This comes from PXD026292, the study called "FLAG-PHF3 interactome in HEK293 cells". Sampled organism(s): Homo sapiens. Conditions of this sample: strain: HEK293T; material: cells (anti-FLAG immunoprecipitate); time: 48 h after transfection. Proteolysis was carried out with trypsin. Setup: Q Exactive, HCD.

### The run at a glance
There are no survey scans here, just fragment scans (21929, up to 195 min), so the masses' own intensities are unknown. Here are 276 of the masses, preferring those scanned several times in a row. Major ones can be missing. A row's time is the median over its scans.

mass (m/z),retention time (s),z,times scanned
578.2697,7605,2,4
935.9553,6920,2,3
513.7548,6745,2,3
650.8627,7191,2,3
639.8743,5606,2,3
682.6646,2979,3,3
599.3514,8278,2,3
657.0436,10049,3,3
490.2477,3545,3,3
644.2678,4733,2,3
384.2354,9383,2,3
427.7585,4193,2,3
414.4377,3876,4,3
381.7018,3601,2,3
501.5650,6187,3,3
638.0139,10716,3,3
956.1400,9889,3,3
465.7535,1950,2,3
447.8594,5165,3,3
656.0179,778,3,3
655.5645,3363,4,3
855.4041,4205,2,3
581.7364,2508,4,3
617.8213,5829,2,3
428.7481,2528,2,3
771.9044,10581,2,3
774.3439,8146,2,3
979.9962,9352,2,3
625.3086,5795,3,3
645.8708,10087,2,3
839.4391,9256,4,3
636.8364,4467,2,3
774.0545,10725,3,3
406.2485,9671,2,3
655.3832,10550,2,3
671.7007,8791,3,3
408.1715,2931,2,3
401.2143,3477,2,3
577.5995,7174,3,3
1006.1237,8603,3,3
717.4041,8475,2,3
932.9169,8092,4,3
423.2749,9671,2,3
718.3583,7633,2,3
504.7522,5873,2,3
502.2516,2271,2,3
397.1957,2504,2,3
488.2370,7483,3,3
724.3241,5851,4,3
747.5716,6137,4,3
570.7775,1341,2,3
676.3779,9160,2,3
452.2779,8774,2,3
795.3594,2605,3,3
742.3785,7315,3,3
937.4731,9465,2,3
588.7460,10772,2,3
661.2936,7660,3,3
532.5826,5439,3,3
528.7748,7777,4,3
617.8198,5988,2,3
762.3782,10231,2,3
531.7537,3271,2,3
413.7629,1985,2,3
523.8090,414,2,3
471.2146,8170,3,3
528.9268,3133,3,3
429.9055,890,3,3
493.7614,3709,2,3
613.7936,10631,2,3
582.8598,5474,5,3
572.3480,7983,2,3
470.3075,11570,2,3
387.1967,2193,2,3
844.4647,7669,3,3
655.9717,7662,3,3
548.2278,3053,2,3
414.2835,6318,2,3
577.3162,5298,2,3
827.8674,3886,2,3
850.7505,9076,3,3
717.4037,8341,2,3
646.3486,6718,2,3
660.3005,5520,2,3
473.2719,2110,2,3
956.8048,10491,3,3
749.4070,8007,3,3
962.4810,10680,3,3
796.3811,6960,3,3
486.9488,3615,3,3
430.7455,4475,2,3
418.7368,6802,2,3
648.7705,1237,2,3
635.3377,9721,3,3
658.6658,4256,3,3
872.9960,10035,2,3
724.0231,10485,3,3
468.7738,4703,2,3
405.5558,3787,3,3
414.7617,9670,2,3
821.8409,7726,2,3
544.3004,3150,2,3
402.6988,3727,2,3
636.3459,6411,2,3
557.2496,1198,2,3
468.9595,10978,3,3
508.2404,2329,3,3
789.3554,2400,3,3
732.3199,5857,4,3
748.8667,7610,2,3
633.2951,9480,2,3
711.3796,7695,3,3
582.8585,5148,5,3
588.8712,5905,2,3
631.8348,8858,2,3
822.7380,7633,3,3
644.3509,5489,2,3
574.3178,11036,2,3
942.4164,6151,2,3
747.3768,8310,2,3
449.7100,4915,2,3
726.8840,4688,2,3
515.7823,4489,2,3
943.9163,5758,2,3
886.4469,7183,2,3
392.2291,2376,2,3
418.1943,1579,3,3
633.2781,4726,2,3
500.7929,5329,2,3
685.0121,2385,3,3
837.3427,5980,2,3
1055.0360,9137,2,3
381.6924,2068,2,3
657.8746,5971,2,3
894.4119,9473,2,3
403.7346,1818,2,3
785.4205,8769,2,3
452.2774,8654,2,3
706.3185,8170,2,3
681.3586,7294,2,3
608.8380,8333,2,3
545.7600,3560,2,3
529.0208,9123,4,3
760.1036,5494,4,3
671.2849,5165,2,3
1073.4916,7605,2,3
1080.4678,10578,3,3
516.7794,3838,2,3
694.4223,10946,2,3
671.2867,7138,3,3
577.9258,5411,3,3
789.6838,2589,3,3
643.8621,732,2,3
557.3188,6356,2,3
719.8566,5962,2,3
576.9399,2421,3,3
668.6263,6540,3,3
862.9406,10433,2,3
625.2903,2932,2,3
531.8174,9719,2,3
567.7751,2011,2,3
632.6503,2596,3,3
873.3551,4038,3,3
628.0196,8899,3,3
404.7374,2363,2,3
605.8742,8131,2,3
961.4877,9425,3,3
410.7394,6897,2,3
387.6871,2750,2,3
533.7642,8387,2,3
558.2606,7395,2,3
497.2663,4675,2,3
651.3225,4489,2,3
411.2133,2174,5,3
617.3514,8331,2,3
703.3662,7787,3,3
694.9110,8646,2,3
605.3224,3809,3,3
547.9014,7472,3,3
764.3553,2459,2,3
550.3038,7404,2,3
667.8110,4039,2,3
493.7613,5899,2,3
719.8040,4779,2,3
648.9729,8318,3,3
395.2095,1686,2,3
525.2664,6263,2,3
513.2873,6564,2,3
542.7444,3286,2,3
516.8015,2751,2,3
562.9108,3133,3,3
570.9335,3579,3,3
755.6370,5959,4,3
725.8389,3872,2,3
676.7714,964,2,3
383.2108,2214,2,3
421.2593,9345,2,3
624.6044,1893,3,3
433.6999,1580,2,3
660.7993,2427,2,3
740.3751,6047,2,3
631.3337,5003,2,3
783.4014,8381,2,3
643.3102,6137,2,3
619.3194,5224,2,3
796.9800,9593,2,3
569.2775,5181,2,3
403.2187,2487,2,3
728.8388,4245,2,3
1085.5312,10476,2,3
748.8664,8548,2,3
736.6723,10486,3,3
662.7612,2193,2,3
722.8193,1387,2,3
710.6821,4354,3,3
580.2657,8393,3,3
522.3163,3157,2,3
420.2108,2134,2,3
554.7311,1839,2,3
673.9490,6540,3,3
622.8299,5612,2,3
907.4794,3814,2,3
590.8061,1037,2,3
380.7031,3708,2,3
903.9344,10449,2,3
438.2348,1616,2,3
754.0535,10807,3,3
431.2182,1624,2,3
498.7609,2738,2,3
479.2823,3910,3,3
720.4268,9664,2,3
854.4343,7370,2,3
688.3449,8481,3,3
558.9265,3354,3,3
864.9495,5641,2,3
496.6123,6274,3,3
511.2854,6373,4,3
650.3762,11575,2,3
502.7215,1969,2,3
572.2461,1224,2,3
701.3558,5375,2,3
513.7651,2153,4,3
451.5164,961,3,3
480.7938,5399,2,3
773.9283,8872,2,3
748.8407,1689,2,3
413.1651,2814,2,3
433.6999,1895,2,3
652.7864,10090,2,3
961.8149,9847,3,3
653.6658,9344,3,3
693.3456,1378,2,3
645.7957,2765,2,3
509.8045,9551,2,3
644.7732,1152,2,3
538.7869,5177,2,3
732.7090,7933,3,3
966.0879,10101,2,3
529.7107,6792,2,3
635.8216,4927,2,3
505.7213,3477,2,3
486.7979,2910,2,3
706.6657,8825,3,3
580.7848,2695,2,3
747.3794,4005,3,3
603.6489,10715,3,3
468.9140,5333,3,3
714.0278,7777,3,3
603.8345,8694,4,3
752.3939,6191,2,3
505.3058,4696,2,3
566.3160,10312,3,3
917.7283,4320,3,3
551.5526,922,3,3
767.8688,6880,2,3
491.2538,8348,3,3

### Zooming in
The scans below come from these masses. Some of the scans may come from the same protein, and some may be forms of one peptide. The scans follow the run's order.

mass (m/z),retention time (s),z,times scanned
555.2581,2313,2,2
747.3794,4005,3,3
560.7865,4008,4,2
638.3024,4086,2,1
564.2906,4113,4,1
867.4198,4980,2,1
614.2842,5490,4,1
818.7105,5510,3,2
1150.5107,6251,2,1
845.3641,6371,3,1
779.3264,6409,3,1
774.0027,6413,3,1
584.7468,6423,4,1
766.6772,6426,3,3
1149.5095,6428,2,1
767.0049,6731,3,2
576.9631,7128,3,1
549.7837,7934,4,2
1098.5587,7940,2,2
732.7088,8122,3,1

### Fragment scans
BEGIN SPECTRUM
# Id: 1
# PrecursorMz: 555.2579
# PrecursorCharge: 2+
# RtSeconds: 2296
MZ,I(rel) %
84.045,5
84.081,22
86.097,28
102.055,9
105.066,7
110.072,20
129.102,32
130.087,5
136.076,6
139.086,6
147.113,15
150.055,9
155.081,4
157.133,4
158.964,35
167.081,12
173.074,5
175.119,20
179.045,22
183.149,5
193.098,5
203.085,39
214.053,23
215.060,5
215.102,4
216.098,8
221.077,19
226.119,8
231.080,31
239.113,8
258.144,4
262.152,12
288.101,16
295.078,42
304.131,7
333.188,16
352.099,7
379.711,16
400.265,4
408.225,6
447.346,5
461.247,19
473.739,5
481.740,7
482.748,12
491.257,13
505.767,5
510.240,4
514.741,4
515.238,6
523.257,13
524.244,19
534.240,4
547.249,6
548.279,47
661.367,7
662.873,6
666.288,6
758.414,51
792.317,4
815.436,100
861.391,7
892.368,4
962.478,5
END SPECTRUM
Proposed peptides:
- M[+15.9949]M[+15.9949]GPLSQASR (near certain)
Source protein: PHD finger protein 3 (PHF3, Q92576)
Marked peaks:
815.436  y8+
758.414  y7+
548.279  y5+
295.078  b2+
231.080  b2-CH4SO+
86.097  L/I immonium
175.119  y1+
461.247  y4+
333.188  y3+
379.711  y7++
288.101  b3-CH4SO+
523.257  parent-CH4SO++
262.152  y2+
216.098  internal-SQ
352.099  b3+
661.367  y6+
481.740  y9++
408.225  y8++
84.045  Q-NH3 immonium
962.478  y9+
155.081  internal-GP

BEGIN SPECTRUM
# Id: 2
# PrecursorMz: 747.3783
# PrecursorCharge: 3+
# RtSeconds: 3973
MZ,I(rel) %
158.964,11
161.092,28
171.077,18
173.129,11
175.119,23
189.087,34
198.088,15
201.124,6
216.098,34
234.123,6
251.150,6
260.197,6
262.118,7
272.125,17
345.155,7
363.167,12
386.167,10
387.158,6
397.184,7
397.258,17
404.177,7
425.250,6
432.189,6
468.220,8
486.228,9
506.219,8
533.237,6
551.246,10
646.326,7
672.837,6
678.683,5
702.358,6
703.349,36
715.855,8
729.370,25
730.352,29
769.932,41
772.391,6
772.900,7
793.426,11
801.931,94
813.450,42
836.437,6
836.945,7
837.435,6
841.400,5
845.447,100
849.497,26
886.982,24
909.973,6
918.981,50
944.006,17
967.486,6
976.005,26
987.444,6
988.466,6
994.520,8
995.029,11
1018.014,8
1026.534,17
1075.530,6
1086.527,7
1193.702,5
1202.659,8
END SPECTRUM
Proposed peptides:
- TSTNFSPM[+15.9949]RPQQPNLQHLK (near certain)
Source protein: PHD finger protein 3 (PHF3, Q92576)
Marked peaks:
845.447  y14++
801.931  y13++
918.981  y15++
813.450  y14-CH4SO++
769.932  y13-CH4SO++
189.087  b2+
216.098  internal-TN
161.092  a2+
849.497  y7+
976.005  y16++
886.982  y15-CH4SO++
171.077  b2-H2O+
397.258  y3+
1026.534  y17++
272.125  b3-H2O+
944.006  y16-CH4SO++
198.088  internal-TN-H2O
363.167  internal-TNF
793.426  y13-NH3++
551.246  b5+
386.167  b4-H2O+
1202.659  y10+
1018.014  y17-NH3++
468.220  internal-QQPN
404.177  b4+
262.118  internal-NF
836.945  y14-H2O++ isotope
345.155  internal-TNF-H2O
260.197  y2+
251.150  internal-HL
425.250  y7++
836.437  y14-H2O++
909.973  y15-H2O++
967.486  y16-NH3++
234.123  internal-NF-CO
533.237  b5-H2O+

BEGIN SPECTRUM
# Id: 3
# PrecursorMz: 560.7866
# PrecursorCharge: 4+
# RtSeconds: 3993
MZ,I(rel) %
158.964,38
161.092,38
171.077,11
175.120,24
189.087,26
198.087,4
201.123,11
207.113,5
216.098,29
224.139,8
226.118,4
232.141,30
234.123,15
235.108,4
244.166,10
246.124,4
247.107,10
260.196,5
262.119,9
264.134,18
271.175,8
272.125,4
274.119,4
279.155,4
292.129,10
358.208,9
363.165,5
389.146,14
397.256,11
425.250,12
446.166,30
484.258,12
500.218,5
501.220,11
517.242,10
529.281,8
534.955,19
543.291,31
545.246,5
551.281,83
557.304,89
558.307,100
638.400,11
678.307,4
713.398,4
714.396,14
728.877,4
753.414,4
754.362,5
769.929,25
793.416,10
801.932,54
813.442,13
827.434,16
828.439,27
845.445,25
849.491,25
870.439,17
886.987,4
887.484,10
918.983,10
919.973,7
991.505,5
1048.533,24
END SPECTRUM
Same neutral mass as scan 2, in a different charge state and at about the same time. Shared peaks include scan 2's b2+, y2+, y3+, y7+, y7++, y13++, y14++ and y15++.
Proposed peptides:
- TSTNFSPM[+15.9949]RPQQPNLQHLK (near certain)
Source protein: PHD finger protein 3 (PHF3, Q92576)
Marked peaks:
801.932  y13++
161.092  a2+
189.087  b2+
845.445  y14++
769.929  y13-CH4SO++
849.491  y7+
534.955  y13+++
813.442  y14-CH4SO++
425.250  y7++
638.400  y5+
171.077  b2-H2O+
397.256  y3+
918.983  y15++
793.416  y13-NH3++
754.362  internal-PM[+15.9949]RPQQ
363.165  internal-TNF
260.196  y2+
272.125  b3-H2O+
886.987  y15-CH4SO++
753.414  y12++

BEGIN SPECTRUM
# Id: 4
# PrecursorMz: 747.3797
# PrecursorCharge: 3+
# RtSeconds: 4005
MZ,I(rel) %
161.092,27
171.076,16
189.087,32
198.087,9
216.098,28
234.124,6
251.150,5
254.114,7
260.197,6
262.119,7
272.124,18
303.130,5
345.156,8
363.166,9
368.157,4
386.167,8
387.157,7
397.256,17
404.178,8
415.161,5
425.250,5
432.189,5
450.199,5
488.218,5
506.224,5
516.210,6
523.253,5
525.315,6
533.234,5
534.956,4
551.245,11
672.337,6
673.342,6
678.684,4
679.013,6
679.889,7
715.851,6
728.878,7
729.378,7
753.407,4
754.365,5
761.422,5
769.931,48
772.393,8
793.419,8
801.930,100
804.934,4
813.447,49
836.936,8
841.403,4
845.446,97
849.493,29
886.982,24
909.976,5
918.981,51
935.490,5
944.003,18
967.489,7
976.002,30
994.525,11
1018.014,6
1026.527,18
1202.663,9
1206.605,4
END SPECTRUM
The same neutral mass as scan 3, at another charge and at about the same time. The peaks in common include scan 3's y2+, y3+, y7+, y7++, y12++, y13++, y14++ and y15++.
Proposed peptides:
- TSTNFSPM[+15.9949]RPQQPNLQHLK (near certain)
Source protein: PHD finger protein 3 (PHF3, Q92576)
Marked peaks:
801.930  y13++
845.446  y14++
918.981  y15++
813.447  y14-CH4SO++
769.931  y13-CH4SO++
189.087  b2+
976.002  y16++
849.493  y7+
216.098  internal-TN
161.092  a2+
886.982  y15-CH4SO++
1026.527  y17++
272.124  b3-H2O+
944.003  y16-CH4SO++
397.256  y3+
171.076  b2-H2O+
994.525  y17-CH4SO++
551.245  b5+
363.166  internal-TNF
198.087  internal-TN-H2O
1202.663  y10+
386.167  b4-H2O+
404.178  b4+
793.419  y13-NH3++
836.936  y14-NH3++
345.156  internal-TNF-H2O
679.889  y11++
262.119  internal-NF
967.489  y16-NH3++
260.197  y2+
1018.014  y17-NH3++
234.124  internal-NF-CO
525.315  y4+
251.150  internal-HL
425.250  y7++
450.199  internal-STNF
754.365  internal-PM[+15.9949]RPQQ
909.976  y15-H2O++
523.253  a5+
303.130  internal-STN
533.234  b5-H2O+
753.407  y12++

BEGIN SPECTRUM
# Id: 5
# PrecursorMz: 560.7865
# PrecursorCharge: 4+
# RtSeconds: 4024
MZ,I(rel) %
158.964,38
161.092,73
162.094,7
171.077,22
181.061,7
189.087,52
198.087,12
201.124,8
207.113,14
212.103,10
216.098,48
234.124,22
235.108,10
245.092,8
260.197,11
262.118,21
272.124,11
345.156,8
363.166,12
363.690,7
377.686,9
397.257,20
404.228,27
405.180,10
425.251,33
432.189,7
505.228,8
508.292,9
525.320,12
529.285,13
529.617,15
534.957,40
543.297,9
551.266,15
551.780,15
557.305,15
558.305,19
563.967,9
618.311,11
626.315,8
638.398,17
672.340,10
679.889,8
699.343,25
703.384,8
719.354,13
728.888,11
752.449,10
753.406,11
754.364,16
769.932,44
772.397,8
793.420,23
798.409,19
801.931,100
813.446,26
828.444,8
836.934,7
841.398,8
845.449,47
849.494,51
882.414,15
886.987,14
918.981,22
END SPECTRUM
The same neutral mass as scan 4, at another charge and at about the same time. Shared peaks include that scan's y4+, y7+, y7++, y11++, y12++, y13++, y14++ and y15++.
Proposed peptides:
- TSTNFSPM[+15.9949]RPQQPNLQHLK (near certain)
Source protein: PHD finger protein 3 (PHF3, Q92576)
Marked peaks:
801.931  y13++
161.092  a2+
189.087  b2+
849.494  y7+
216.098  internal-TN
845.449  y14++
769.932  y13-CH4SO++
534.957  y13+++
425.251  y7++
813.446  y14-CH4SO++
793.420  y13-NH3++
171.077  b2-H2O+
234.124  internal-NF-CO
918.981  y15++
262.118  internal-NF
397.257  y3+
638.398  y5+
754.364  internal-PM[+15.9949]RPQQ
886.987  y15-CH4SO++
207.113  internal-FS-CO
363.166  internal-TNF
525.320  y4+
198.087  internal-TN-H2O
260.197  y2+
753.406  y12++
272.124  b3-H2O+
212.103  internal-PN
752.449  y6+
235.108  internal-FS
508.292  y4-NH3+
563.967  y14+++
679.889  y11++
345.156  internal-TNF-H2O
703.384  internal-PNLQHL
836.934  y14-NH3++
162.094  a2+ isotope

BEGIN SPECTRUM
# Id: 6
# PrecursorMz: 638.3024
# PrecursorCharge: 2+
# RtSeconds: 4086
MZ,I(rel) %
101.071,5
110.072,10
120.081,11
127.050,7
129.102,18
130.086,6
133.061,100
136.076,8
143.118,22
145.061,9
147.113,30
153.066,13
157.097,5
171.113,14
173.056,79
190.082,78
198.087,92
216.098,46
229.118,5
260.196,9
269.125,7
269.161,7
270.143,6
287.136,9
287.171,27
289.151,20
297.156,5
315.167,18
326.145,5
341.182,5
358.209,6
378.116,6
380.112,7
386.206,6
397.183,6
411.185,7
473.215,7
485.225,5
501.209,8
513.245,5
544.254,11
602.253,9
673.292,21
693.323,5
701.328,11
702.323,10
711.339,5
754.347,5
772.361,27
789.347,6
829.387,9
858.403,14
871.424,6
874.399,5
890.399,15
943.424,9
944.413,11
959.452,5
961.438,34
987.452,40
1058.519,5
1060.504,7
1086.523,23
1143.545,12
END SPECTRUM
Proposed peptides:
- GSAVATSHFEVGN (near certain)
Source protein: PHD finger protein 3 (PHF3, Q92576)
Marked peaks:
133.061  y1+
198.087  b3-H2O+
173.056  y2-NH3+
190.082  y2+
216.098  b3+
987.452  b10+
961.438  y9+
287.171  a4+
1086.523  b11+
143.118  internal-AV-CO
289.151  y3+
129.102  internal-VG-CO
315.167  b4+
890.399  y8+
858.403  b9+
171.113  internal-AV
1143.545  b12+
120.081  F immonium
944.413  y9-NH3+
110.072  H immonium
702.323  y6+
145.061  b2+
943.424  y9-H2O+
501.209  internal-SHFE
1060.504  y10+
127.050  b2-H2O+
473.215  internal-TSHF
358.209  a5+
789.347  y7+
386.206  b5+
397.183  internal-ATSH
1058.519  a11+
513.245  internal-HFEV
229.118  internal-EV
711.339  b8+
959.452  a10+
157.097  internal-VG
297.156  b4-H2O+
326.145  internal-TSH
485.225  b10-H2O++

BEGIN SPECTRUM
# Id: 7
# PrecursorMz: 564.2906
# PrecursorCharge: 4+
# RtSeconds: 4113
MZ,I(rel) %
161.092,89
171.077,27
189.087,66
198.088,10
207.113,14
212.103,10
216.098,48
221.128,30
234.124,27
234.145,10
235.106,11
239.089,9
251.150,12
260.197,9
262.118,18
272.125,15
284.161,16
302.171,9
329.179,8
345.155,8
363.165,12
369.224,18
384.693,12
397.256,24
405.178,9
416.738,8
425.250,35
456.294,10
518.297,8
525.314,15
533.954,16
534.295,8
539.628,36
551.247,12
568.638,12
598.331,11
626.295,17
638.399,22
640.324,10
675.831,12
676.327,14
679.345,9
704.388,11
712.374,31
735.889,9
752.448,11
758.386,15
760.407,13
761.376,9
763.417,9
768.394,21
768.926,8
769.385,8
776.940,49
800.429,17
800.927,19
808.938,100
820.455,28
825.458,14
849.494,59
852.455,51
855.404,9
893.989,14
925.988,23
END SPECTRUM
Relative to scan 3, this peptide measures about 14.02 Da heavier. Recurring here: that scan's b2+, y2+, y3+, y5+, y7+ and y7++. Shifted by that mass, divided by the ion's charge: scan 3's y12++ to 760.407, y13++ to 808.938, y13+++ to 539.628, y14++ to 852.455, y15++ to 925.988.
Proposed peptides:
- TSTNFSPM[+15.9949]R[+14.0157]PQQPNLQHLK (likely)
Source protein: PHD finger protein 3 (PHF3, Q92576), if the peptide is right
Marked peaks:
808.938  y13++
161.092  a2+
189.087  b2+
849.494  y7+
852.455  y14++
776.940  y13-CH4SO++
216.098  internal-TN
539.628  y13+++
425.250  y7++
820.455  y14-CH4SO++
171.077  b2-H2O+
234.124  internal-NF-CO
397.256  y3+
925.988  y15++
638.399  y5+
800.927  y13-NH3++ isotope
262.118  internal-NF
800.429  y13-NH3++
272.125  b3-H2O+
525.314  y4+
207.113  internal-FS-CO
893.989  y15-CH4SO++
760.407  y12++
551.247  b5+
251.150  internal-HL
568.638  y14+++
363.165  internal-TNF
752.448  y6+
235.106  internal-FS
640.324  internal-PM[+15.9949]R[+14.0157]PQ
198.088  internal-TN-H2O
212.103  internal-PN
260.197  y2+
345.155  internal-TNF-H2O
416.738  y7-NH3++

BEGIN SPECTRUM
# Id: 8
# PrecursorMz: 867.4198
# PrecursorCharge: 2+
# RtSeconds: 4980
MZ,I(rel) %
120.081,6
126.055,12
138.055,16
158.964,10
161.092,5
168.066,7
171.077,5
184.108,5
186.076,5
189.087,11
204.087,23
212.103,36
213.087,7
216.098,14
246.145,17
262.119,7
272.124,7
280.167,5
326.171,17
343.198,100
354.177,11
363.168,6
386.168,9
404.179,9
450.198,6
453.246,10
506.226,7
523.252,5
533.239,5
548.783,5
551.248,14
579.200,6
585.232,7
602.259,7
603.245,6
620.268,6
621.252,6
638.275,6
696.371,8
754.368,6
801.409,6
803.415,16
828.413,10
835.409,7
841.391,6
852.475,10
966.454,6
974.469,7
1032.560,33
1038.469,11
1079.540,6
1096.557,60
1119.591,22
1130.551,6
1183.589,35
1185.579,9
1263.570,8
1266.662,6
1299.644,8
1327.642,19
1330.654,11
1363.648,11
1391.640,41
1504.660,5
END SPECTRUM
Relative to scan 2, this peptide measures about 506.29 Da lighter. The peaks in common include that scan's b2+, b4+ and b5+. Shifted by that mass, divided by the ion's charge: that scan's y10+ to 696.371 (y6+ here), y13++ to 548.783 (y9++ here).
Proposed peptides:
- TSTNFSPM[+15.9949]RPQQPNL (very likely)
Source protein: PHD finger protein 3 (PHF3, Q92576)
Marked peaks:
343.198  y3+
1096.557  y9+
1391.640  b12+
212.103  internal-PN
1183.589  y10+
1032.560  y9-CH4SO+
1119.591  y10-CH4SO+
1327.642  b12-CH4SO+
246.145  y2+
326.171  y3-NH3+
216.098  internal-TN
551.248  b5+
1330.654  y11+
354.177  internal-PQQ
1038.469  b9+
1363.648  a12+
189.087  b2+
453.246  y4-H2O+
852.475  y7+
404.179  b4+
386.168  b4-H2O+
1263.570  b11+
696.371  y6+
262.119  internal-NF
272.124  b3-H2O+
974.469  b9-CH4SO+
363.168  internal-TNF
638.275  b6+
1079.540  y9-NH3+
450.198  internal-STNF
1266.662  y11-CH4SO+
620.268  b6-H2O+
621.252  b6-NH3+
754.368  internal-PM[+15.9949]RPQQ
120.081  F immonium
523.252  a5+
533.239  b5-H2O+
161.092  a2+
171.077  b2-H2O+
548.783  y9++
184.108  internal-PN-CO

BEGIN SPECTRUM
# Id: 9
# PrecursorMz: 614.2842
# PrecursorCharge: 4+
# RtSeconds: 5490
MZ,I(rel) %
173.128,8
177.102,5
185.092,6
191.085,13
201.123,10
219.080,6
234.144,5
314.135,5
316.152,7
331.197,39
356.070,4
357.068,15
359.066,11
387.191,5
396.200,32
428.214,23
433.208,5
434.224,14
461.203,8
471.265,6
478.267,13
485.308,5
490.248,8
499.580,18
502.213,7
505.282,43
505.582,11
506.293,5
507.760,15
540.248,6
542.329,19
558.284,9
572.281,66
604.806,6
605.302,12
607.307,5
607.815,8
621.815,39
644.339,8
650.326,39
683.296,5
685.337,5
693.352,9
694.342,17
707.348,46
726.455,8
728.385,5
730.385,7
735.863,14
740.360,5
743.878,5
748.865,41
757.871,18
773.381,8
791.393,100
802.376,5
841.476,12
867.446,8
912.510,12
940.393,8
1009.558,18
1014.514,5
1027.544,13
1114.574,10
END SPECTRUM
Proposed peptides:
- RGSAVATSHFEVGNTC[+45.9877]PSEFPSK (near certain)
Source protein: PHD finger protein 3 (PHF3, Q92576)
Marked peaks:
791.393  y7+
572.281  b11++
707.348  b14++
748.865  b15-H2O++
621.815  b12++
331.197  y3+
650.326  b13++
396.200  y7++
757.871  b15++
694.342  y6+
507.760  b10++
434.224  b9++
478.267  y4+
505.582  b15+++
773.381  y7-H2O+
867.446  b9+
461.203  internal-PSEF
940.393  y8+
730.385  b8+
471.265  b5+
185.092  internal-PS
433.208  internal-FEVG
607.307  y5+
314.135  internal-PSE
234.144  y2+
1014.514  b10+
387.191  y7-H2O++

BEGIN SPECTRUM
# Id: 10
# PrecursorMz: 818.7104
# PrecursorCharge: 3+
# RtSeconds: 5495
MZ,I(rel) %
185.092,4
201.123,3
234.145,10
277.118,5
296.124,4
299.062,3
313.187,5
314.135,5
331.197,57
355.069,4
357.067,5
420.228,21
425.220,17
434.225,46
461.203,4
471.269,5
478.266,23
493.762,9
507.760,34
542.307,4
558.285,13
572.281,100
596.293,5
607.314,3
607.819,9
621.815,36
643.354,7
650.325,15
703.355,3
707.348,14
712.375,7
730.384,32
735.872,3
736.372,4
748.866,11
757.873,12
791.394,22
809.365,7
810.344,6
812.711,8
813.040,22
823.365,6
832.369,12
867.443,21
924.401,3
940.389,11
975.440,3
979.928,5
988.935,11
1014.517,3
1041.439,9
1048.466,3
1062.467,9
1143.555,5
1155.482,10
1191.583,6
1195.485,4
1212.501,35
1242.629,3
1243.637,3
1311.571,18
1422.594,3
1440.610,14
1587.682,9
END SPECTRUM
Same neutral mass as scan 9, at another charge and at about the same time. Shared peaks include that scan's b14++, b15++, y2+, y3+, y4+, y5+, y7+ and y8+.
Proposed peptides:
- RGSAVATSHFEVGNTC[+45.9877]PSEFPSK (near certain)
Source protein: PHD finger protein 3 (PHF3, Q92576)
Marked peaks:
572.281  b11++
331.197  y3+
434.225  b9++
621.815  b12++
1212.501  y11+
507.760  b10++
730.384  b8+
478.266  y4+
791.394  y7+
813.040  parent-NH3+++
867.443  b9+
1311.571  y12+
425.220  b9-H2O++
650.325  b13++
707.348  b14++
1440.610  y13+
832.369  b16++
757.873  b15++
988.935  b19++
940.389  y8+
748.866  b15-H2O++
234.145  y2+
1155.482  y10+
1062.467  b20++
1587.682  y14+
1041.439  y9+
812.711  parent-H2O+++
643.354  b7+
712.375  b8-H2O+
823.365  b16-H2O++
979.928  b19-H2O++
277.118  internal-FE
471.269  b5+
314.135  internal-PSE
313.187  y3-H2O+
1143.555  b11+
185.092  internal-PS
296.124  internal-PSE-H2O
461.203  internal-PSEF
542.307  b6+
1195.485  y11-NH3+
607.314  y5+
1243.637  b12+ isotope
1422.594  y13-H2O+
1242.629  b12+
1014.517  b10+

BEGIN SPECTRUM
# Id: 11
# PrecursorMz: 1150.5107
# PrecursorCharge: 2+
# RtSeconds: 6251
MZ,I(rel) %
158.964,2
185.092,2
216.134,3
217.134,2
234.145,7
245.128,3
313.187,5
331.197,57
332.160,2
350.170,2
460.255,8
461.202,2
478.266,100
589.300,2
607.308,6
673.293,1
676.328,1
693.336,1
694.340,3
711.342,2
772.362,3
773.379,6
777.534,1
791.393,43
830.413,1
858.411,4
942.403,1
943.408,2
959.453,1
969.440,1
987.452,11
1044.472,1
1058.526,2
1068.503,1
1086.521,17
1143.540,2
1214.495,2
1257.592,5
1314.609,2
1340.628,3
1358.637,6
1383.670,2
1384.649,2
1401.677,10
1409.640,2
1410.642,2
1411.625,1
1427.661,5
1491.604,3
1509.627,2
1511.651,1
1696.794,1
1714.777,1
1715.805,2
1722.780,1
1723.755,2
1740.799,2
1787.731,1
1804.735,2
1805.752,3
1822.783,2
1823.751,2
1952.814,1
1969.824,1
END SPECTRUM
Compared with scan 9, this peptide measures about 154.10 Da lighter. Shared peaks include that scan's y2+, y3+, y4+, y5+, y6+ and y7+.
Proposed peptides:
- GSAVATSHFEVGNTC[+47.9847]PSEFPSK (very likely)
Source protein: PHD finger protein 3 (PHF3, Q92576)
Marked peaks:
478.266  y4+
331.197  y3+
791.393  y7+
1086.521  b11+
987.452  b10+
460.255  y4-H2O+
234.145  y2+
1358.637  b14+
607.308  y5+
773.379  y7-H2O+
313.187  y3-H2O+
1257.592  b13+
858.411  b9+
245.128  internal-FP
694.340  y6+
216.134  y2-H2O+
1340.628  b14-H2O+
1491.604  b15-H2O+
1805.752  b18-H2O+ isotope
711.342  b8+
1214.495  y11+
1804.735  b18-H2O+
1509.627  b15+
332.160  internal-FPS
461.202  internal-PSEF
185.092  internal-PS
589.300  y5-H2O+
1058.526  a11+
1143.540  b12+
217.134  internal-FP-CO
693.336  b8-H2O+
830.413  a9+
1068.503  b11-H2O+
969.440  b10-H2O+
1969.824  b19+
959.453  a10+
676.328  y6-H2O+

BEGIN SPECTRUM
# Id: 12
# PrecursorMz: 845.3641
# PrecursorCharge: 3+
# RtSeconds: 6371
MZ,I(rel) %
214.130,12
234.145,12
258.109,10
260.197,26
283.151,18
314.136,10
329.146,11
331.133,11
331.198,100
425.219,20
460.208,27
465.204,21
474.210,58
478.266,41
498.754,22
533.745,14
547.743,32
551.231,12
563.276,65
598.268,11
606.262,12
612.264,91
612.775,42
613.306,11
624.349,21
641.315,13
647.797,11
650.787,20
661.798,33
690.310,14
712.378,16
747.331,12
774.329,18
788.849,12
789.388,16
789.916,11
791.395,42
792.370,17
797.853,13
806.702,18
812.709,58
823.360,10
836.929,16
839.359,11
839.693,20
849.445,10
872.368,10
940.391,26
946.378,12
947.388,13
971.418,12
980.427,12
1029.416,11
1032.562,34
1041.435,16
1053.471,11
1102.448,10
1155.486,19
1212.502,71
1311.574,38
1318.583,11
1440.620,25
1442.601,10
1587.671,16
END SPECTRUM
Compared with scan 10, this peptide measures about 79.96 Da heavier. Shared peaks include scan 10's y7+, y8+, y9+, y10+, y11+, y12+, y13+ and y14+. Moved by the same mass, divided by the ion's charge: scan 10's b5+ to 551.231, b9++ to 474.210, b10++ to 547.743, b11++ to 612.264, b12++ to 661.798.
Proposed peptides:
- RGS[+79.9663]AVATSHFEVGNTC[+45.9877]PSEFPSK (very likely)
- RGSAVATS[+79.9663]HFEVGNTC[+45.9877]PSEFPSK (long shot)
Positional isomers that this scan does not fully resolve.
Source protein: PHD finger protein 3 (PHF3, Q92576)
Marked peaks (best match):
331.198  y3+
612.264  b11++
1212.502  y11+
563.276  b11-H3PO4++
474.210  b9++
812.709  parent-H3PO4+++
791.395  y7+
478.266  y4+
1311.574  y12+
661.798  b12++
547.743  b10++
940.391  y8+
1440.620  y13+
498.754  b10-H3PO4++
465.204  b9-H2O++
839.693  parent-NH3+++
425.219  b9-H3PO4++
1155.486  y10+
774.329  y21+++
283.151  b3-H3PO4+
1587.671  y14+
1041.435  y9+
712.378  b8-H3PO4+
690.310  b13++
797.853  b15++
641.315  b13-H3PO4++
234.145  y2+
214.130  b2+
747.331  b14++
788.849  b15-H2O++
551.231  b5+
839.359  parent-H2O+++
1053.471  b20-H3PO4++
1102.448  b20++
823.360  b16-H3PO4++
314.136  internal-PSE

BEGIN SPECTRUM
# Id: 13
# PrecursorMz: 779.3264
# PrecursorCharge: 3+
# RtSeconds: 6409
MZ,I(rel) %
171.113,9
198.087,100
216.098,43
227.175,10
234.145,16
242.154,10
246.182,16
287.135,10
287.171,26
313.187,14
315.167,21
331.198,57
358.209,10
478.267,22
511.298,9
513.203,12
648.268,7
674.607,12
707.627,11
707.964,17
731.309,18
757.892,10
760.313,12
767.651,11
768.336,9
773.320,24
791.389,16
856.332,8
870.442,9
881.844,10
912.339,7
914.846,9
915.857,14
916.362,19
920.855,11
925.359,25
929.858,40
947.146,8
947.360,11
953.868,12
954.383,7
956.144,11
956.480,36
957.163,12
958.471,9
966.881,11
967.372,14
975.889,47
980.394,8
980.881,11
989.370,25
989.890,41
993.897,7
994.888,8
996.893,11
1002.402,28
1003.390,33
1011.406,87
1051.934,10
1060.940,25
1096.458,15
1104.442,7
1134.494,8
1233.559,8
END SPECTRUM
Compared with scan 11, the neutral mass is about 35.95 Da heavier. Recurring here: scan 11's y2+, y3+, y4+ and y7+.
Proposed peptides:
- GSAVATSHFEVGNTC[+45.9877]PSEFPSK + a calcium ion in place of two protons (+37.947 Da) (site open) (very likely)
Source protein: PHD finger protein 3 (PHF3, Q92576)
Marked peaks:
198.087  b3-H2O+
1011.406  y18++
331.198  y3+
975.889  y17++
216.098  b3+
929.858  b18++
1003.390  b19++
1002.402  y18-H2O++
287.171  a4+
1060.940  y19++
925.359  y16++
773.320  parent-H2O+++
478.267  y4+
315.167  b4+
916.362  y16-H2O++
731.309  y20+++
707.964  y19+++ isotope
234.145  y2+
791.389  y7+
1096.458  y20++
967.372  y17-NH3++
313.187  y3-H2O+
513.203  b10++
920.855  b18-H2O++
707.627  y19+++
966.881  y17-H2O++
881.844  y15++
171.113  internal-AV
856.332  b17-H2O++
648.268  b13++

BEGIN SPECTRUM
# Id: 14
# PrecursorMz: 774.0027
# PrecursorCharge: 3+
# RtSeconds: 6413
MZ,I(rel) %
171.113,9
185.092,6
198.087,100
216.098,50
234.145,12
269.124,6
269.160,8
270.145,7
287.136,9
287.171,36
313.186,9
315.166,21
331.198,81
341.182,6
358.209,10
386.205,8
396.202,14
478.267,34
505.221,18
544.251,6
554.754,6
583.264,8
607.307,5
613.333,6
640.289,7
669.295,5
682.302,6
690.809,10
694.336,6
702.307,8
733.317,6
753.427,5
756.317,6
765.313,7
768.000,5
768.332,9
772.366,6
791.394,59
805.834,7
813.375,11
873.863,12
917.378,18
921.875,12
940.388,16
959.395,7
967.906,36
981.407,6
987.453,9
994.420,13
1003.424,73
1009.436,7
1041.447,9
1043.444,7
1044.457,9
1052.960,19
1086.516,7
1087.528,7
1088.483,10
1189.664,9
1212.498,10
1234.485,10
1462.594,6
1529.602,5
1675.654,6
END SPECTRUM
Against scan 13, this peptide measures about 15.97 Da lighter. Shared peaks include that scan's b3+, b4+, y2+, y3+, y4+ and y7+. Moved by the same mass, divided by the ion's charge: that scan's b10++ to 505.221, b13++ to 640.289, b18++ to 921.875, y15++ to 873.863, y16++ to 917.378.
Proposed peptides:
- GSAVATSHFEVGNTC[+45.9877]PSEFPSK with a sodium ion in place of a proton (+21.982 Da); the site is not settled (very likely)
Source protein: PHD finger protein 3 (PHF3, Q92576)
Marked peaks:
198.087  b3-H2O+
331.198  y3+
1003.424  y18++
791.394  y7+
216.098  b3+
967.906  y17++
287.171  a4+
478.267  y4+
315.166  b4+
1052.960  y19++
505.221  b10++
917.378  y16++
940.388  y8+
396.202  y7++
994.420  y18-H2O++
234.145  y2+
921.875  b18++
873.863  y15++
1212.498  y11+
358.209  a5+
1088.483  y20++
690.809  b14++
313.186  y3-H2O+
1044.457  y19-NH3++
1041.447  y9+
768.332  parent-NH3+++
171.113  internal-AV
702.307  y19+++
583.264  b12++
386.205  b5+
959.395  y17-NH3++
1009.436  b10+
765.313  b15++
640.289  b13++
694.336  y6+
1462.594  y13+
756.317  b15-H2O++
554.754  b11++
185.092  internal-PS
682.302  b14-NH3++
607.307  y5+
768.000  parent-H2O+++
1529.602  b15+

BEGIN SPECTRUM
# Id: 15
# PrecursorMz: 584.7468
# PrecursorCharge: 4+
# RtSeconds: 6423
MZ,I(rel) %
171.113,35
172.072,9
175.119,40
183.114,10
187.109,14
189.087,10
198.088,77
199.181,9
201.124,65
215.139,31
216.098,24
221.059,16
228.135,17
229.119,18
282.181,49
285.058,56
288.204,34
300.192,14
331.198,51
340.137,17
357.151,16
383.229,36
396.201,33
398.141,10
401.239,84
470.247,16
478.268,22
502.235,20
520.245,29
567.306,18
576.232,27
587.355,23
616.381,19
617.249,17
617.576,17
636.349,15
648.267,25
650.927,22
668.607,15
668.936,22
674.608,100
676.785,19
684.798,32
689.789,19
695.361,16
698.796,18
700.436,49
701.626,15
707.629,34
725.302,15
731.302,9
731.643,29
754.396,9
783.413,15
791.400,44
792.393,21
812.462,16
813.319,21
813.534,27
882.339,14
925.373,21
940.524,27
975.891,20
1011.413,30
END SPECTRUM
Same neutral mass as scan 13, at another charge and at about the same time. Shared peaks include scan 13's y3+, y4+, y7+, y16++, y17++, y18++, y19+++ and y20+++.
Proposed peptides:
- GSAVATSHFEVGNTC[+45.9877]PSEFPSK, carrying a calcium ion in place of two protons (+37.947 Da) at an undetermined site (very likely)
Source protein: PHD finger protein 3 (PHF3, Q92576)
Marked peaks:
674.608  y18+++
198.088  b3-H2O+
331.198  y3+
791.400  y7+
707.629  y19+++
396.201  y7++
1011.413  y18++
648.267  b13++
216.098  b3+
650.927  y17+++
478.268  y4+
925.373  y16++
813.319  y14++
975.891  y17++
689.789  b14-H2O++
698.796  b14++
617.249  y16+++
731.302  y20+++

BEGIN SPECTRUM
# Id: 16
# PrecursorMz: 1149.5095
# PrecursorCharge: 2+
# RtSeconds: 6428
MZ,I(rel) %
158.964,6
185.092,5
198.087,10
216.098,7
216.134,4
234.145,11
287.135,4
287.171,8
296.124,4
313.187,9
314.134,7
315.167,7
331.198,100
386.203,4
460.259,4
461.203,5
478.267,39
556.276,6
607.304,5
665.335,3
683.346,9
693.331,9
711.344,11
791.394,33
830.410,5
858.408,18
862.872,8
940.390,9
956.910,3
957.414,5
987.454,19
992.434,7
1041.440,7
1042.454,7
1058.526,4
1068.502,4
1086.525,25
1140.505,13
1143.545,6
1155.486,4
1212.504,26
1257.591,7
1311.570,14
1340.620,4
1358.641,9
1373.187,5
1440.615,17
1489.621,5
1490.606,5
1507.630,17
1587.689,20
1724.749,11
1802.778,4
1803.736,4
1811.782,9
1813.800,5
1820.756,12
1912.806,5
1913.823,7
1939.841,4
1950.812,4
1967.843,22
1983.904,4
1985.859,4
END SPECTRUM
Against scan 11, this peptide measures about 2.00 Da lighter. Shared peaks include that scan's b12+, b13+, b14+, y2+, y3+, y4+, y5+ and y7+. Moved by the same mass: that scan's b15+ to 1507.630, b19+ to 1967.843, y11+ to 1212.504.
Proposed peptides:
- GSAVATSHFEVGNTC[+45.9877]PSEFPSK (near certain)
Source protein: PHD finger protein 3 (PHF3, Q92576)
Marked peaks:
331.198  y3+
478.267  y4+
791.394  y7+
1212.504  y11+
1086.525  b11+
1967.843  b19+
1587.689  y14+
987.454  b10+
858.408  b9+
1507.630  b15+
1440.615  y13+
1311.570  y12+
1140.505  parent-H2O++
1820.756  b18+
234.145  y2+
711.344  b8+
1724.749  y15+
198.087  b3-H2O+
683.346  a8+
693.331  b8-H2O+
940.390  y8+
1811.782  y16+
313.187  y3-H2O+
1358.641  b14+
862.872  y15++
287.171  a4+
216.098  b3+
1257.591  b13+
1913.823  y17+ isotope
315.167  b4+
1041.440  y9+
314.134  internal-PSE
992.434  y18++
1143.545  b12+
556.276  b7-H2O+
185.092  internal-PS
1490.606  b15-NH3+
461.203  internal-PSEF
957.414  y17++ isotope
1912.806  y17+
607.304  y5+
1489.621  b15-H2O+
1068.502  b11-H2O+
1950.812  b19-NH3+
1939.841  a19+
1155.486  y10+
460.259  y4-H2O+
386.203  b5+
296.124  internal-PSE-H2O
1058.526  a11+
216.134  y2-H2O+
1340.620  b14-H2O+
1803.736  b18-NH3+
956.910  y17++

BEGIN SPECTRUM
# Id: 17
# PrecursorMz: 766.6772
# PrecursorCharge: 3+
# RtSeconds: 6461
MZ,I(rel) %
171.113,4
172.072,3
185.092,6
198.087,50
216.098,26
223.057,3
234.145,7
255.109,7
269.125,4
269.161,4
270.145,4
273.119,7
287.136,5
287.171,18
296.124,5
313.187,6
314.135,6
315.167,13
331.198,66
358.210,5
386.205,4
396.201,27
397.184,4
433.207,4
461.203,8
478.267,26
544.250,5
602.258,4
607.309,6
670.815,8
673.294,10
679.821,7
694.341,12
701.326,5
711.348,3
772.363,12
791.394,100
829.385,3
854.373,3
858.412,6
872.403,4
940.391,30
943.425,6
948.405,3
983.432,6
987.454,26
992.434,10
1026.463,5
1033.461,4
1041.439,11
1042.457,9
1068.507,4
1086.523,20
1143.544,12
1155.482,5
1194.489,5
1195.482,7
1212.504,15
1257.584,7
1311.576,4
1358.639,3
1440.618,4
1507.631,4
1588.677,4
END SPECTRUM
Same neutral mass as scan 16, at another charge. The peaks in common include scan 16's y7+, y8+, y9+, y10+, y11+, y12+, y13+ and y18++.
Proposed peptides:
- GSAVATSHFEVGNTC[+45.9877]PSEFPSK (near certain)
Source protein: PHD finger protein 3 (PHF3, Q92576)
Marked peaks:
791.394  y7+
331.198  y3+
198.087  b3-H2O+
940.391  y8+
396.201  y7++
987.454  b10+
478.267  y4+
216.098  b3+
1086.523  b11+
287.171  a4+
1212.504  y11+
315.167  b4+
694.341  y6+
1143.544  b12+
1041.439  y9+
992.434  y18++
461.203  internal-PSEF
670.815  b14-H2O++
679.821  b14++
255.109  internal-GNT-H2O
1257.584  b13+
234.145  y2+
273.119  internal-GNT
1195.482  y11-NH3+
858.412  b9+
983.432  y18-H2O++
314.135  internal-PSE
313.187  y3-H2O+
607.309  y5+
185.092  internal-PS
358.210  a5+
296.124  internal-PSE-H2O
1194.489  y11-H2O+
1155.482  y10+
386.205  b5+
397.184  internal-ATSH
1311.576  y12+
171.113  internal-AV
433.207  internal-FEVG
1440.618  y13+
1068.507  b11-H2O+
1507.631  b15+
1033.461  y19-NH3++
1358.639  b14+
172.072  internal-GN
711.348  b8+
948.405  y17-NH3++

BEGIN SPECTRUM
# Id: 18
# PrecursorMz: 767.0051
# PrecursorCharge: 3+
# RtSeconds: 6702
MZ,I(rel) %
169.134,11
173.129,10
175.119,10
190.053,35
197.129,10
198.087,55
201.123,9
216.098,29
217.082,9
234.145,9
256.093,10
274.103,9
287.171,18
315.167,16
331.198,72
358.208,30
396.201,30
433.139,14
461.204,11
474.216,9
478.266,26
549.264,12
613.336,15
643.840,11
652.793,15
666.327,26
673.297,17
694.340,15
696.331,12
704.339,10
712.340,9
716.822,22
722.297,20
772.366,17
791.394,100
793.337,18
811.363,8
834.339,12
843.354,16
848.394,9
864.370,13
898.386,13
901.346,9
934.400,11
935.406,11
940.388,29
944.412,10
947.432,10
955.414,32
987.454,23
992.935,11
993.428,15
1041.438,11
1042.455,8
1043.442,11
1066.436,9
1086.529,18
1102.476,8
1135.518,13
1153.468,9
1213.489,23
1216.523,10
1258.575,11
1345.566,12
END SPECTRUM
Compared with scan 17, the neutral mass is about 0.98 Da heavier. Shared peaks include scan 17's y2+, y3+, y4+, y6+, y7+, y7++, y8+ and y9+. Moved by the same mass, divided by the ion's charge: that scan's b13+ to 1258.575, y11+ to 1213.489, y18++ to 992.935.
Proposed peptides:
- GSAVATSHFEVGN[+0.9840]TC[+45.9877]PSEFPSK (very likely)
Source protein: PHD finger protein 3 (PHF3, Q92576)
Marked peaks:
791.394  y7+
331.198  y3+
198.087  b3-H2O+
396.201  y7++
940.388  y8+
216.098  b3+
478.266  y4+
987.454  b10+
1213.489  y11+
287.171  a4+
1086.529  b11+
315.167  b4+
993.428  y18++ isotope
694.340  y6+
1258.575  b13+
1041.438  y9+
461.204  internal-PSEF
992.935  y18++
256.093  internal-GN[+0.9840]T-H2O
234.145  y2+
274.103  internal-GN[+0.9840]T
217.082  internal-N[+0.9840]T
1042.455  y19++

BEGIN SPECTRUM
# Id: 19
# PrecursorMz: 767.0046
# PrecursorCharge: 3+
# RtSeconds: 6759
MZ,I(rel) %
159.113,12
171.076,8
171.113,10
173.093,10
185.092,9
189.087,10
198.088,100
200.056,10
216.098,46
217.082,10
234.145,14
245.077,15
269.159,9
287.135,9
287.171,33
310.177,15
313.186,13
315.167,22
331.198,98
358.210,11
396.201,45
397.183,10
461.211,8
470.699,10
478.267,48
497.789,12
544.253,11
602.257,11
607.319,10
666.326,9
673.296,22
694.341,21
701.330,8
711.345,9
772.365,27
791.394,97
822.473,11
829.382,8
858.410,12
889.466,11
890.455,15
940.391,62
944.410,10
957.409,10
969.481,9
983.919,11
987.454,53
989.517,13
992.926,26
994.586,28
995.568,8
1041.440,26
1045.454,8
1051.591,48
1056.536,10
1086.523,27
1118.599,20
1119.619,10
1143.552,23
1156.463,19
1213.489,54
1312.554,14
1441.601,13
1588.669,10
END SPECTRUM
Same precursor as scan 18. The peaks in common include scan 18's y4+, y6+, y7+, y7++, y8+, y9+, y11+ and y18++.
Proposed peptides:
- GSAVATSHFEVGN[+0.9840]TC[+45.9877]PSEFPSK (near certain)
Source protein: PHD finger protein 3 (PHF3, Q92576)
Marked peaks:
198.088  b3-H2O+
331.198  y3+
791.394  y7+
940.391  y8+
1213.489  y11+
987.454  b10+
478.267  y4+
216.098  b3+
396.201  y7++
287.171  a4+
1086.523  b11+
992.926  y18++
1041.440  y9+
1143.552  b12+
315.167  b4+
694.341  y6+
1156.463  y10+
1312.554  y12+
234.145  y2+
1441.601  y13+
313.186  y3-H2O+
858.410  b9+
983.919  y18-H2O++
217.082  internal-N[+0.9840]T
189.087  internal-TS
957.409  y17++
171.113  internal-AV
173.093  internal-AT
470.699  y8++
1588.669  y14+
397.183  internal-ATSH
711.345  b8+
185.092  internal-PS
171.076  internal-TS-H2O

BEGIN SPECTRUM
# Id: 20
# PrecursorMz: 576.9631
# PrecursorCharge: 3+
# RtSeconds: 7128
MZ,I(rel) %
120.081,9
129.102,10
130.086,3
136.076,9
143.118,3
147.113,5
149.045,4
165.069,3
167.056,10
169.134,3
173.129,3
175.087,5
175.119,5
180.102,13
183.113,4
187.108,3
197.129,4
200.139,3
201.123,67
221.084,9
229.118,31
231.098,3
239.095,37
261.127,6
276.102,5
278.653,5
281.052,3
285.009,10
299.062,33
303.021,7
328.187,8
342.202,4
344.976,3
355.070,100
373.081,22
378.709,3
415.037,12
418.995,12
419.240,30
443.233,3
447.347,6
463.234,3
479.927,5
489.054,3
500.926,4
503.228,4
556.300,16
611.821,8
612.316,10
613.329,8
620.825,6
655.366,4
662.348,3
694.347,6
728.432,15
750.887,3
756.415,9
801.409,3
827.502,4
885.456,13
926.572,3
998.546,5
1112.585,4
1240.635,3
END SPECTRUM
Proposed peptides:
- DILM[+15.9949]QNIETVHPFR (near certain)
Source protein: PHD finger protein 3 (PHF3, Q92576)
Marked peaks:
201.123  a2+
229.118  b2+
419.240  y3+
556.300  y4+
885.456  y7+
612.316  y10-NH3++
756.415  y6+
120.081  F immonium
328.187  y5++
611.821  y10-H2O++
694.347  y11++
620.825  y10++
175.119  y1+
278.653  y4++
998.546  y8+
1112.585  y9+
500.926  y12+++
342.202  b3+
655.366  y5+
503.228  internal-LM[+15.9949]QN
750.887  y12++
1240.635  y10+
443.233  y7++
378.709  y6++
662.348  y11-CH4SO++
463.234  y11+++

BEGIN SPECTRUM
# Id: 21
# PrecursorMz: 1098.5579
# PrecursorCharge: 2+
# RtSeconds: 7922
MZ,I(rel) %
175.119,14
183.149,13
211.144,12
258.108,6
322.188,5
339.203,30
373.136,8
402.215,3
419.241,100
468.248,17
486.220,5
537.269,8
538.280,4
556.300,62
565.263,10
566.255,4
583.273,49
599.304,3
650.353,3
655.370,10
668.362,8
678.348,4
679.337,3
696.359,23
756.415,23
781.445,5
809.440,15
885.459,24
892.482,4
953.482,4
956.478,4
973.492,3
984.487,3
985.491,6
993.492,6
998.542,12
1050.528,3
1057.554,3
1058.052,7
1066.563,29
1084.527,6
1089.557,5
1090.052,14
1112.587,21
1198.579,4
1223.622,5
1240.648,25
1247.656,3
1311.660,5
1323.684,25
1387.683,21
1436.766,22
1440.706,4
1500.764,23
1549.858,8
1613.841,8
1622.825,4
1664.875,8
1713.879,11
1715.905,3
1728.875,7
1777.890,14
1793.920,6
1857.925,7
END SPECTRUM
Against scan 20, this peptide measures about 467.23 Da heavier. Shared peaks include that scan's y3+, y4+, y5+, y6+, y7+, y8+, y9+ and y10+. Shifted by that mass: that scan's b2+ to 696.359 (b6+ here), b3+ to 809.440 (b7+ here).
Proposed peptides:
- PLQEDILM[+15.9949]QNIETVHPFR (near certain)
Source protein: PHD finger protein 3 (PHF3, Q92576)
Marked peaks:
419.241  y3+
556.300  y4+
583.273  b5+
339.203  b3+
1066.563  parent-CH4SO++
1323.684  y11-CH4SO+
1240.648  y10+
885.459  y7+
1500.764  y12+
696.359  b6+
756.415  y6+
1436.766  y12-CH4SO+
1387.683  y11+
1112.587  y9+
468.248  b4+
809.440  b7+
175.119  y1+
1777.890  b15+
1090.052  parent-NH3++
183.149  a2+
211.144  b2+
998.542  y8+
1713.879  b15-CH4SO+
655.370  y5+
565.263  b5-H2O+
373.136  internal-QED
1613.841  y13+
1664.875  y14-CH4SO+
1549.858  y13-CH4SO+
668.362  a6+
1857.925  y15+
1728.875  y14+
993.492  y16++
1793.920  y15-CH4SO+
1084.527  b9+
258.108  internal-QE
486.220  internal-LQED
1311.660  b11+
781.445  a7+
1223.622  y10-NH3+
322.188  y2+
1089.557  parent-H2O++
1198.579  b10+
678.348  b6-H2O+
956.478  b8+
892.482  b8-CH4SO+
1440.706  b12+
1622.825  b14-H2O+
679.337  b6-NH3+
984.487  y16-H2O++
402.215  y3-NH3+
1247.656  b11-CH4SO+

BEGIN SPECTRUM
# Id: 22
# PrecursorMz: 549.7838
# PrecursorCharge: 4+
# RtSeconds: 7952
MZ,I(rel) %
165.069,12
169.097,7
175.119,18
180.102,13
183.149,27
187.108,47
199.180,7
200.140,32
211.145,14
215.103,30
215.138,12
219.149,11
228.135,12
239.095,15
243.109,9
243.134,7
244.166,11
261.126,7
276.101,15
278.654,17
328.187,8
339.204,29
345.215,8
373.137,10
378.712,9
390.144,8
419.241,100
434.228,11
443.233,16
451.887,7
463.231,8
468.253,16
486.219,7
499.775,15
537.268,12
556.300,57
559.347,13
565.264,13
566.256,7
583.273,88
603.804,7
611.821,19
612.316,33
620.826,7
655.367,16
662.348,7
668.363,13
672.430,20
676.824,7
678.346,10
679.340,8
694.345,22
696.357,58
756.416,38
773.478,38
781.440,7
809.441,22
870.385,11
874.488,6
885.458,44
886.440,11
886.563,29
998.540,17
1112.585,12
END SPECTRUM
Same neutral mass as scan 21, in a different charge state. Shared peaks include scan 21's y1+, y3+, y4+, y5+, y6+, y7+, y8+ and y9+.
Proposed peptides:
- PLQEDILM[+15.9949]QNIETVHPFR (near certain)
Source protein: PHD finger protein 3 (PHF3, Q92576)
Marked peaks:
419.241  y3+
583.273  b5+
696.357  b6+
556.300  y4+
885.458  y7+
756.416  y6+
612.316  y10-NH3++
200.140  internal-NI-CO
339.204  b3+
183.149  a2+
809.441  b7+
694.345  y11++
611.821  y10-H2O++
175.119  y1+
998.540  y8+
278.654  y4++
443.233  y7++
655.367  y5+
499.775  y8++
276.101  internal-M[+15.9949]Q
211.145  b2+
565.264  b5-H2O+
668.363  a6+
215.138  internal-IE-CO
1112.585  y9+
228.135  internal-NI
434.228  y7-H2O++
373.137  internal-QED
678.346  b6-H2O+
378.712  y6++
243.109  internal-QN
390.144  internal-M[+15.9949]QN
463.231  y11+++
328.187  y5++
261.126  internal-LM[+15.9949]
620.826  y10++
486.219  internal-LQED
243.134  internal-IE
662.348  y11-CH4SO++

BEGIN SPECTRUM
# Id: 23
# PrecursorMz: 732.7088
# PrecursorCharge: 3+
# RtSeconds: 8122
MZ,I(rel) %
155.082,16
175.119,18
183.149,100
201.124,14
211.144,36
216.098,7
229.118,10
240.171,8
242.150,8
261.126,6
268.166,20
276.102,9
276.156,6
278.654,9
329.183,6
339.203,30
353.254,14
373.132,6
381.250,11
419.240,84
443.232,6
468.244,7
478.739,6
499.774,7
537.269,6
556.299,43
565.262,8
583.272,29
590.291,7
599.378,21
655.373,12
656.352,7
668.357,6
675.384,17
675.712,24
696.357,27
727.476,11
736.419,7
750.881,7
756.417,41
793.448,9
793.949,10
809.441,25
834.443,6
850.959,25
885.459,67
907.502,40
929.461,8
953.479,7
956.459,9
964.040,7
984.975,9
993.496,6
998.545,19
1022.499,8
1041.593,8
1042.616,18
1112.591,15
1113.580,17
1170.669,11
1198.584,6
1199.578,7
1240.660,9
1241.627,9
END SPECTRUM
The same neutral mass as scan 22, at another charge, but 3 min later. Shared peaks include scan 22's y4++, y5+, y6+, y7+, y7++, y8+, y8++ and y9+.
Proposed peptides:
- PLQEDILM[+15.9949]QNIETVHPFR (near certain)
Source protein: PHD finger protein 3 (PHF3, Q92576)
Marked peaks:
183.149  a2+
419.240  y3+
885.459  y7+
556.299  y4+
756.417  y6+
211.144  b2+
339.203  b3+
583.272  b5+
696.357  b6+
809.441  b7+
998.545  y8+
175.119  y1+
1112.591  y9+
201.124  internal-TV
655.373  y5+
229.118  internal-DI
984.975  y16-NH3++
278.654  y4++
276.102  internal-M[+15.9949]Q
242.150  internal-LQ
565.262  b5-H2O+
929.461  y15++
468.244  b4+
1199.578  b10+ isotope
750.881  y12++
499.774  y8++
1198.584  b10+
443.232  y7++
261.126  internal-LM[+15.9949]
993.496  y16++

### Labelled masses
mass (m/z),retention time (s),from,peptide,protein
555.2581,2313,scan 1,M[+15.9949]M[+15.9949]GPLSQASR,PHF3
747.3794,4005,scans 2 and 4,TSTNFSPM[+15.9949]RPQQPNLQHLK,PHF3
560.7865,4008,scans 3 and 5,TSTNFSPM[+15.9949]RPQQPNLQHLK,PHF3
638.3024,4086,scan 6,GSAVATSHFEVGN,PHF3
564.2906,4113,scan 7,TSTNFSPM[+15.9949]R[+14.0157]PQQPNLQHLK (uncertain),"PHF3, if the peptide is right"
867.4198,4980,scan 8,TSTNFSPM[+15.9949]RPQQPNL,PHF3
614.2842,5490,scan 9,RGSAVATSHFEVGNTC[+45.9877]PSEFPSK,PHF3
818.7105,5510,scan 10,RGSAVATSHFEVGNTC[+45.9877]PSEFPSK,PHF3
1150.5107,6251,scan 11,GSAVATSHFEVGNTC[+47.9847]PSEFPSK,PHF3
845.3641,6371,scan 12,RGS[+79.9663]AVATSHFEVGNTC[+45.9877]PSEFPSK (site uncertain),PHF3
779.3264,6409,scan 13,"GSAVATSHFEVGNTC[+45.9877]PSEFPSK plus a calcium ion in place of two protons (+37.947 Da), site not determined",PHF3
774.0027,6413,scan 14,"GSAVATSHFEVGNTC[+45.9877]PSEFPSK, carrying a sodium ion in place of a proton (+21.982 Da) at an undetermined site",PHF3
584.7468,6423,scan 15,"GSAVATSHFEVGNTC[+45.9877]PSEFPSK, carrying a calcium ion in place of two protons (+37.947 Da) at an undetermined site",PHF3
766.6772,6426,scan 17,GSAVATSHFEVGNTC[+45.9877]PSEFPSK,PHF3
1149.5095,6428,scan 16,GSAVATSHFEVGNTC[+45.9877]PSEFPSK,PHF3
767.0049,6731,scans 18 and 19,GSAVATSHFEVGN[+0.9840]TC[+45.9877]PSEFPSK,PHF3
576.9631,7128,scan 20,DILM[+15.9949]QNIETVHPFR,PHF3
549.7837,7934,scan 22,PLQEDILM[+15.9949]QNIETVHPFR,PHF3
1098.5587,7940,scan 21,PLQEDILM[+15.9949]QNIETVHPFR,PHF3
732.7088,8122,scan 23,PLQEDILM[+15.9949]QNIETVHPFR,PHF3

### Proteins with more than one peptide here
- Scans 1, 2, 3, 4, 5, 6, 8, 9, 10, 11, 12, 13, 14, 15, 16, 17, 18, 19, 20, 21, 22 and 23: 8 peptides of PHD finger protein 3 (PHF3, Q92576). These scans cover residues 1738-1778, 1791-1809 and 1868-1877 of its 2039 residues. Scan 7 may belong here too.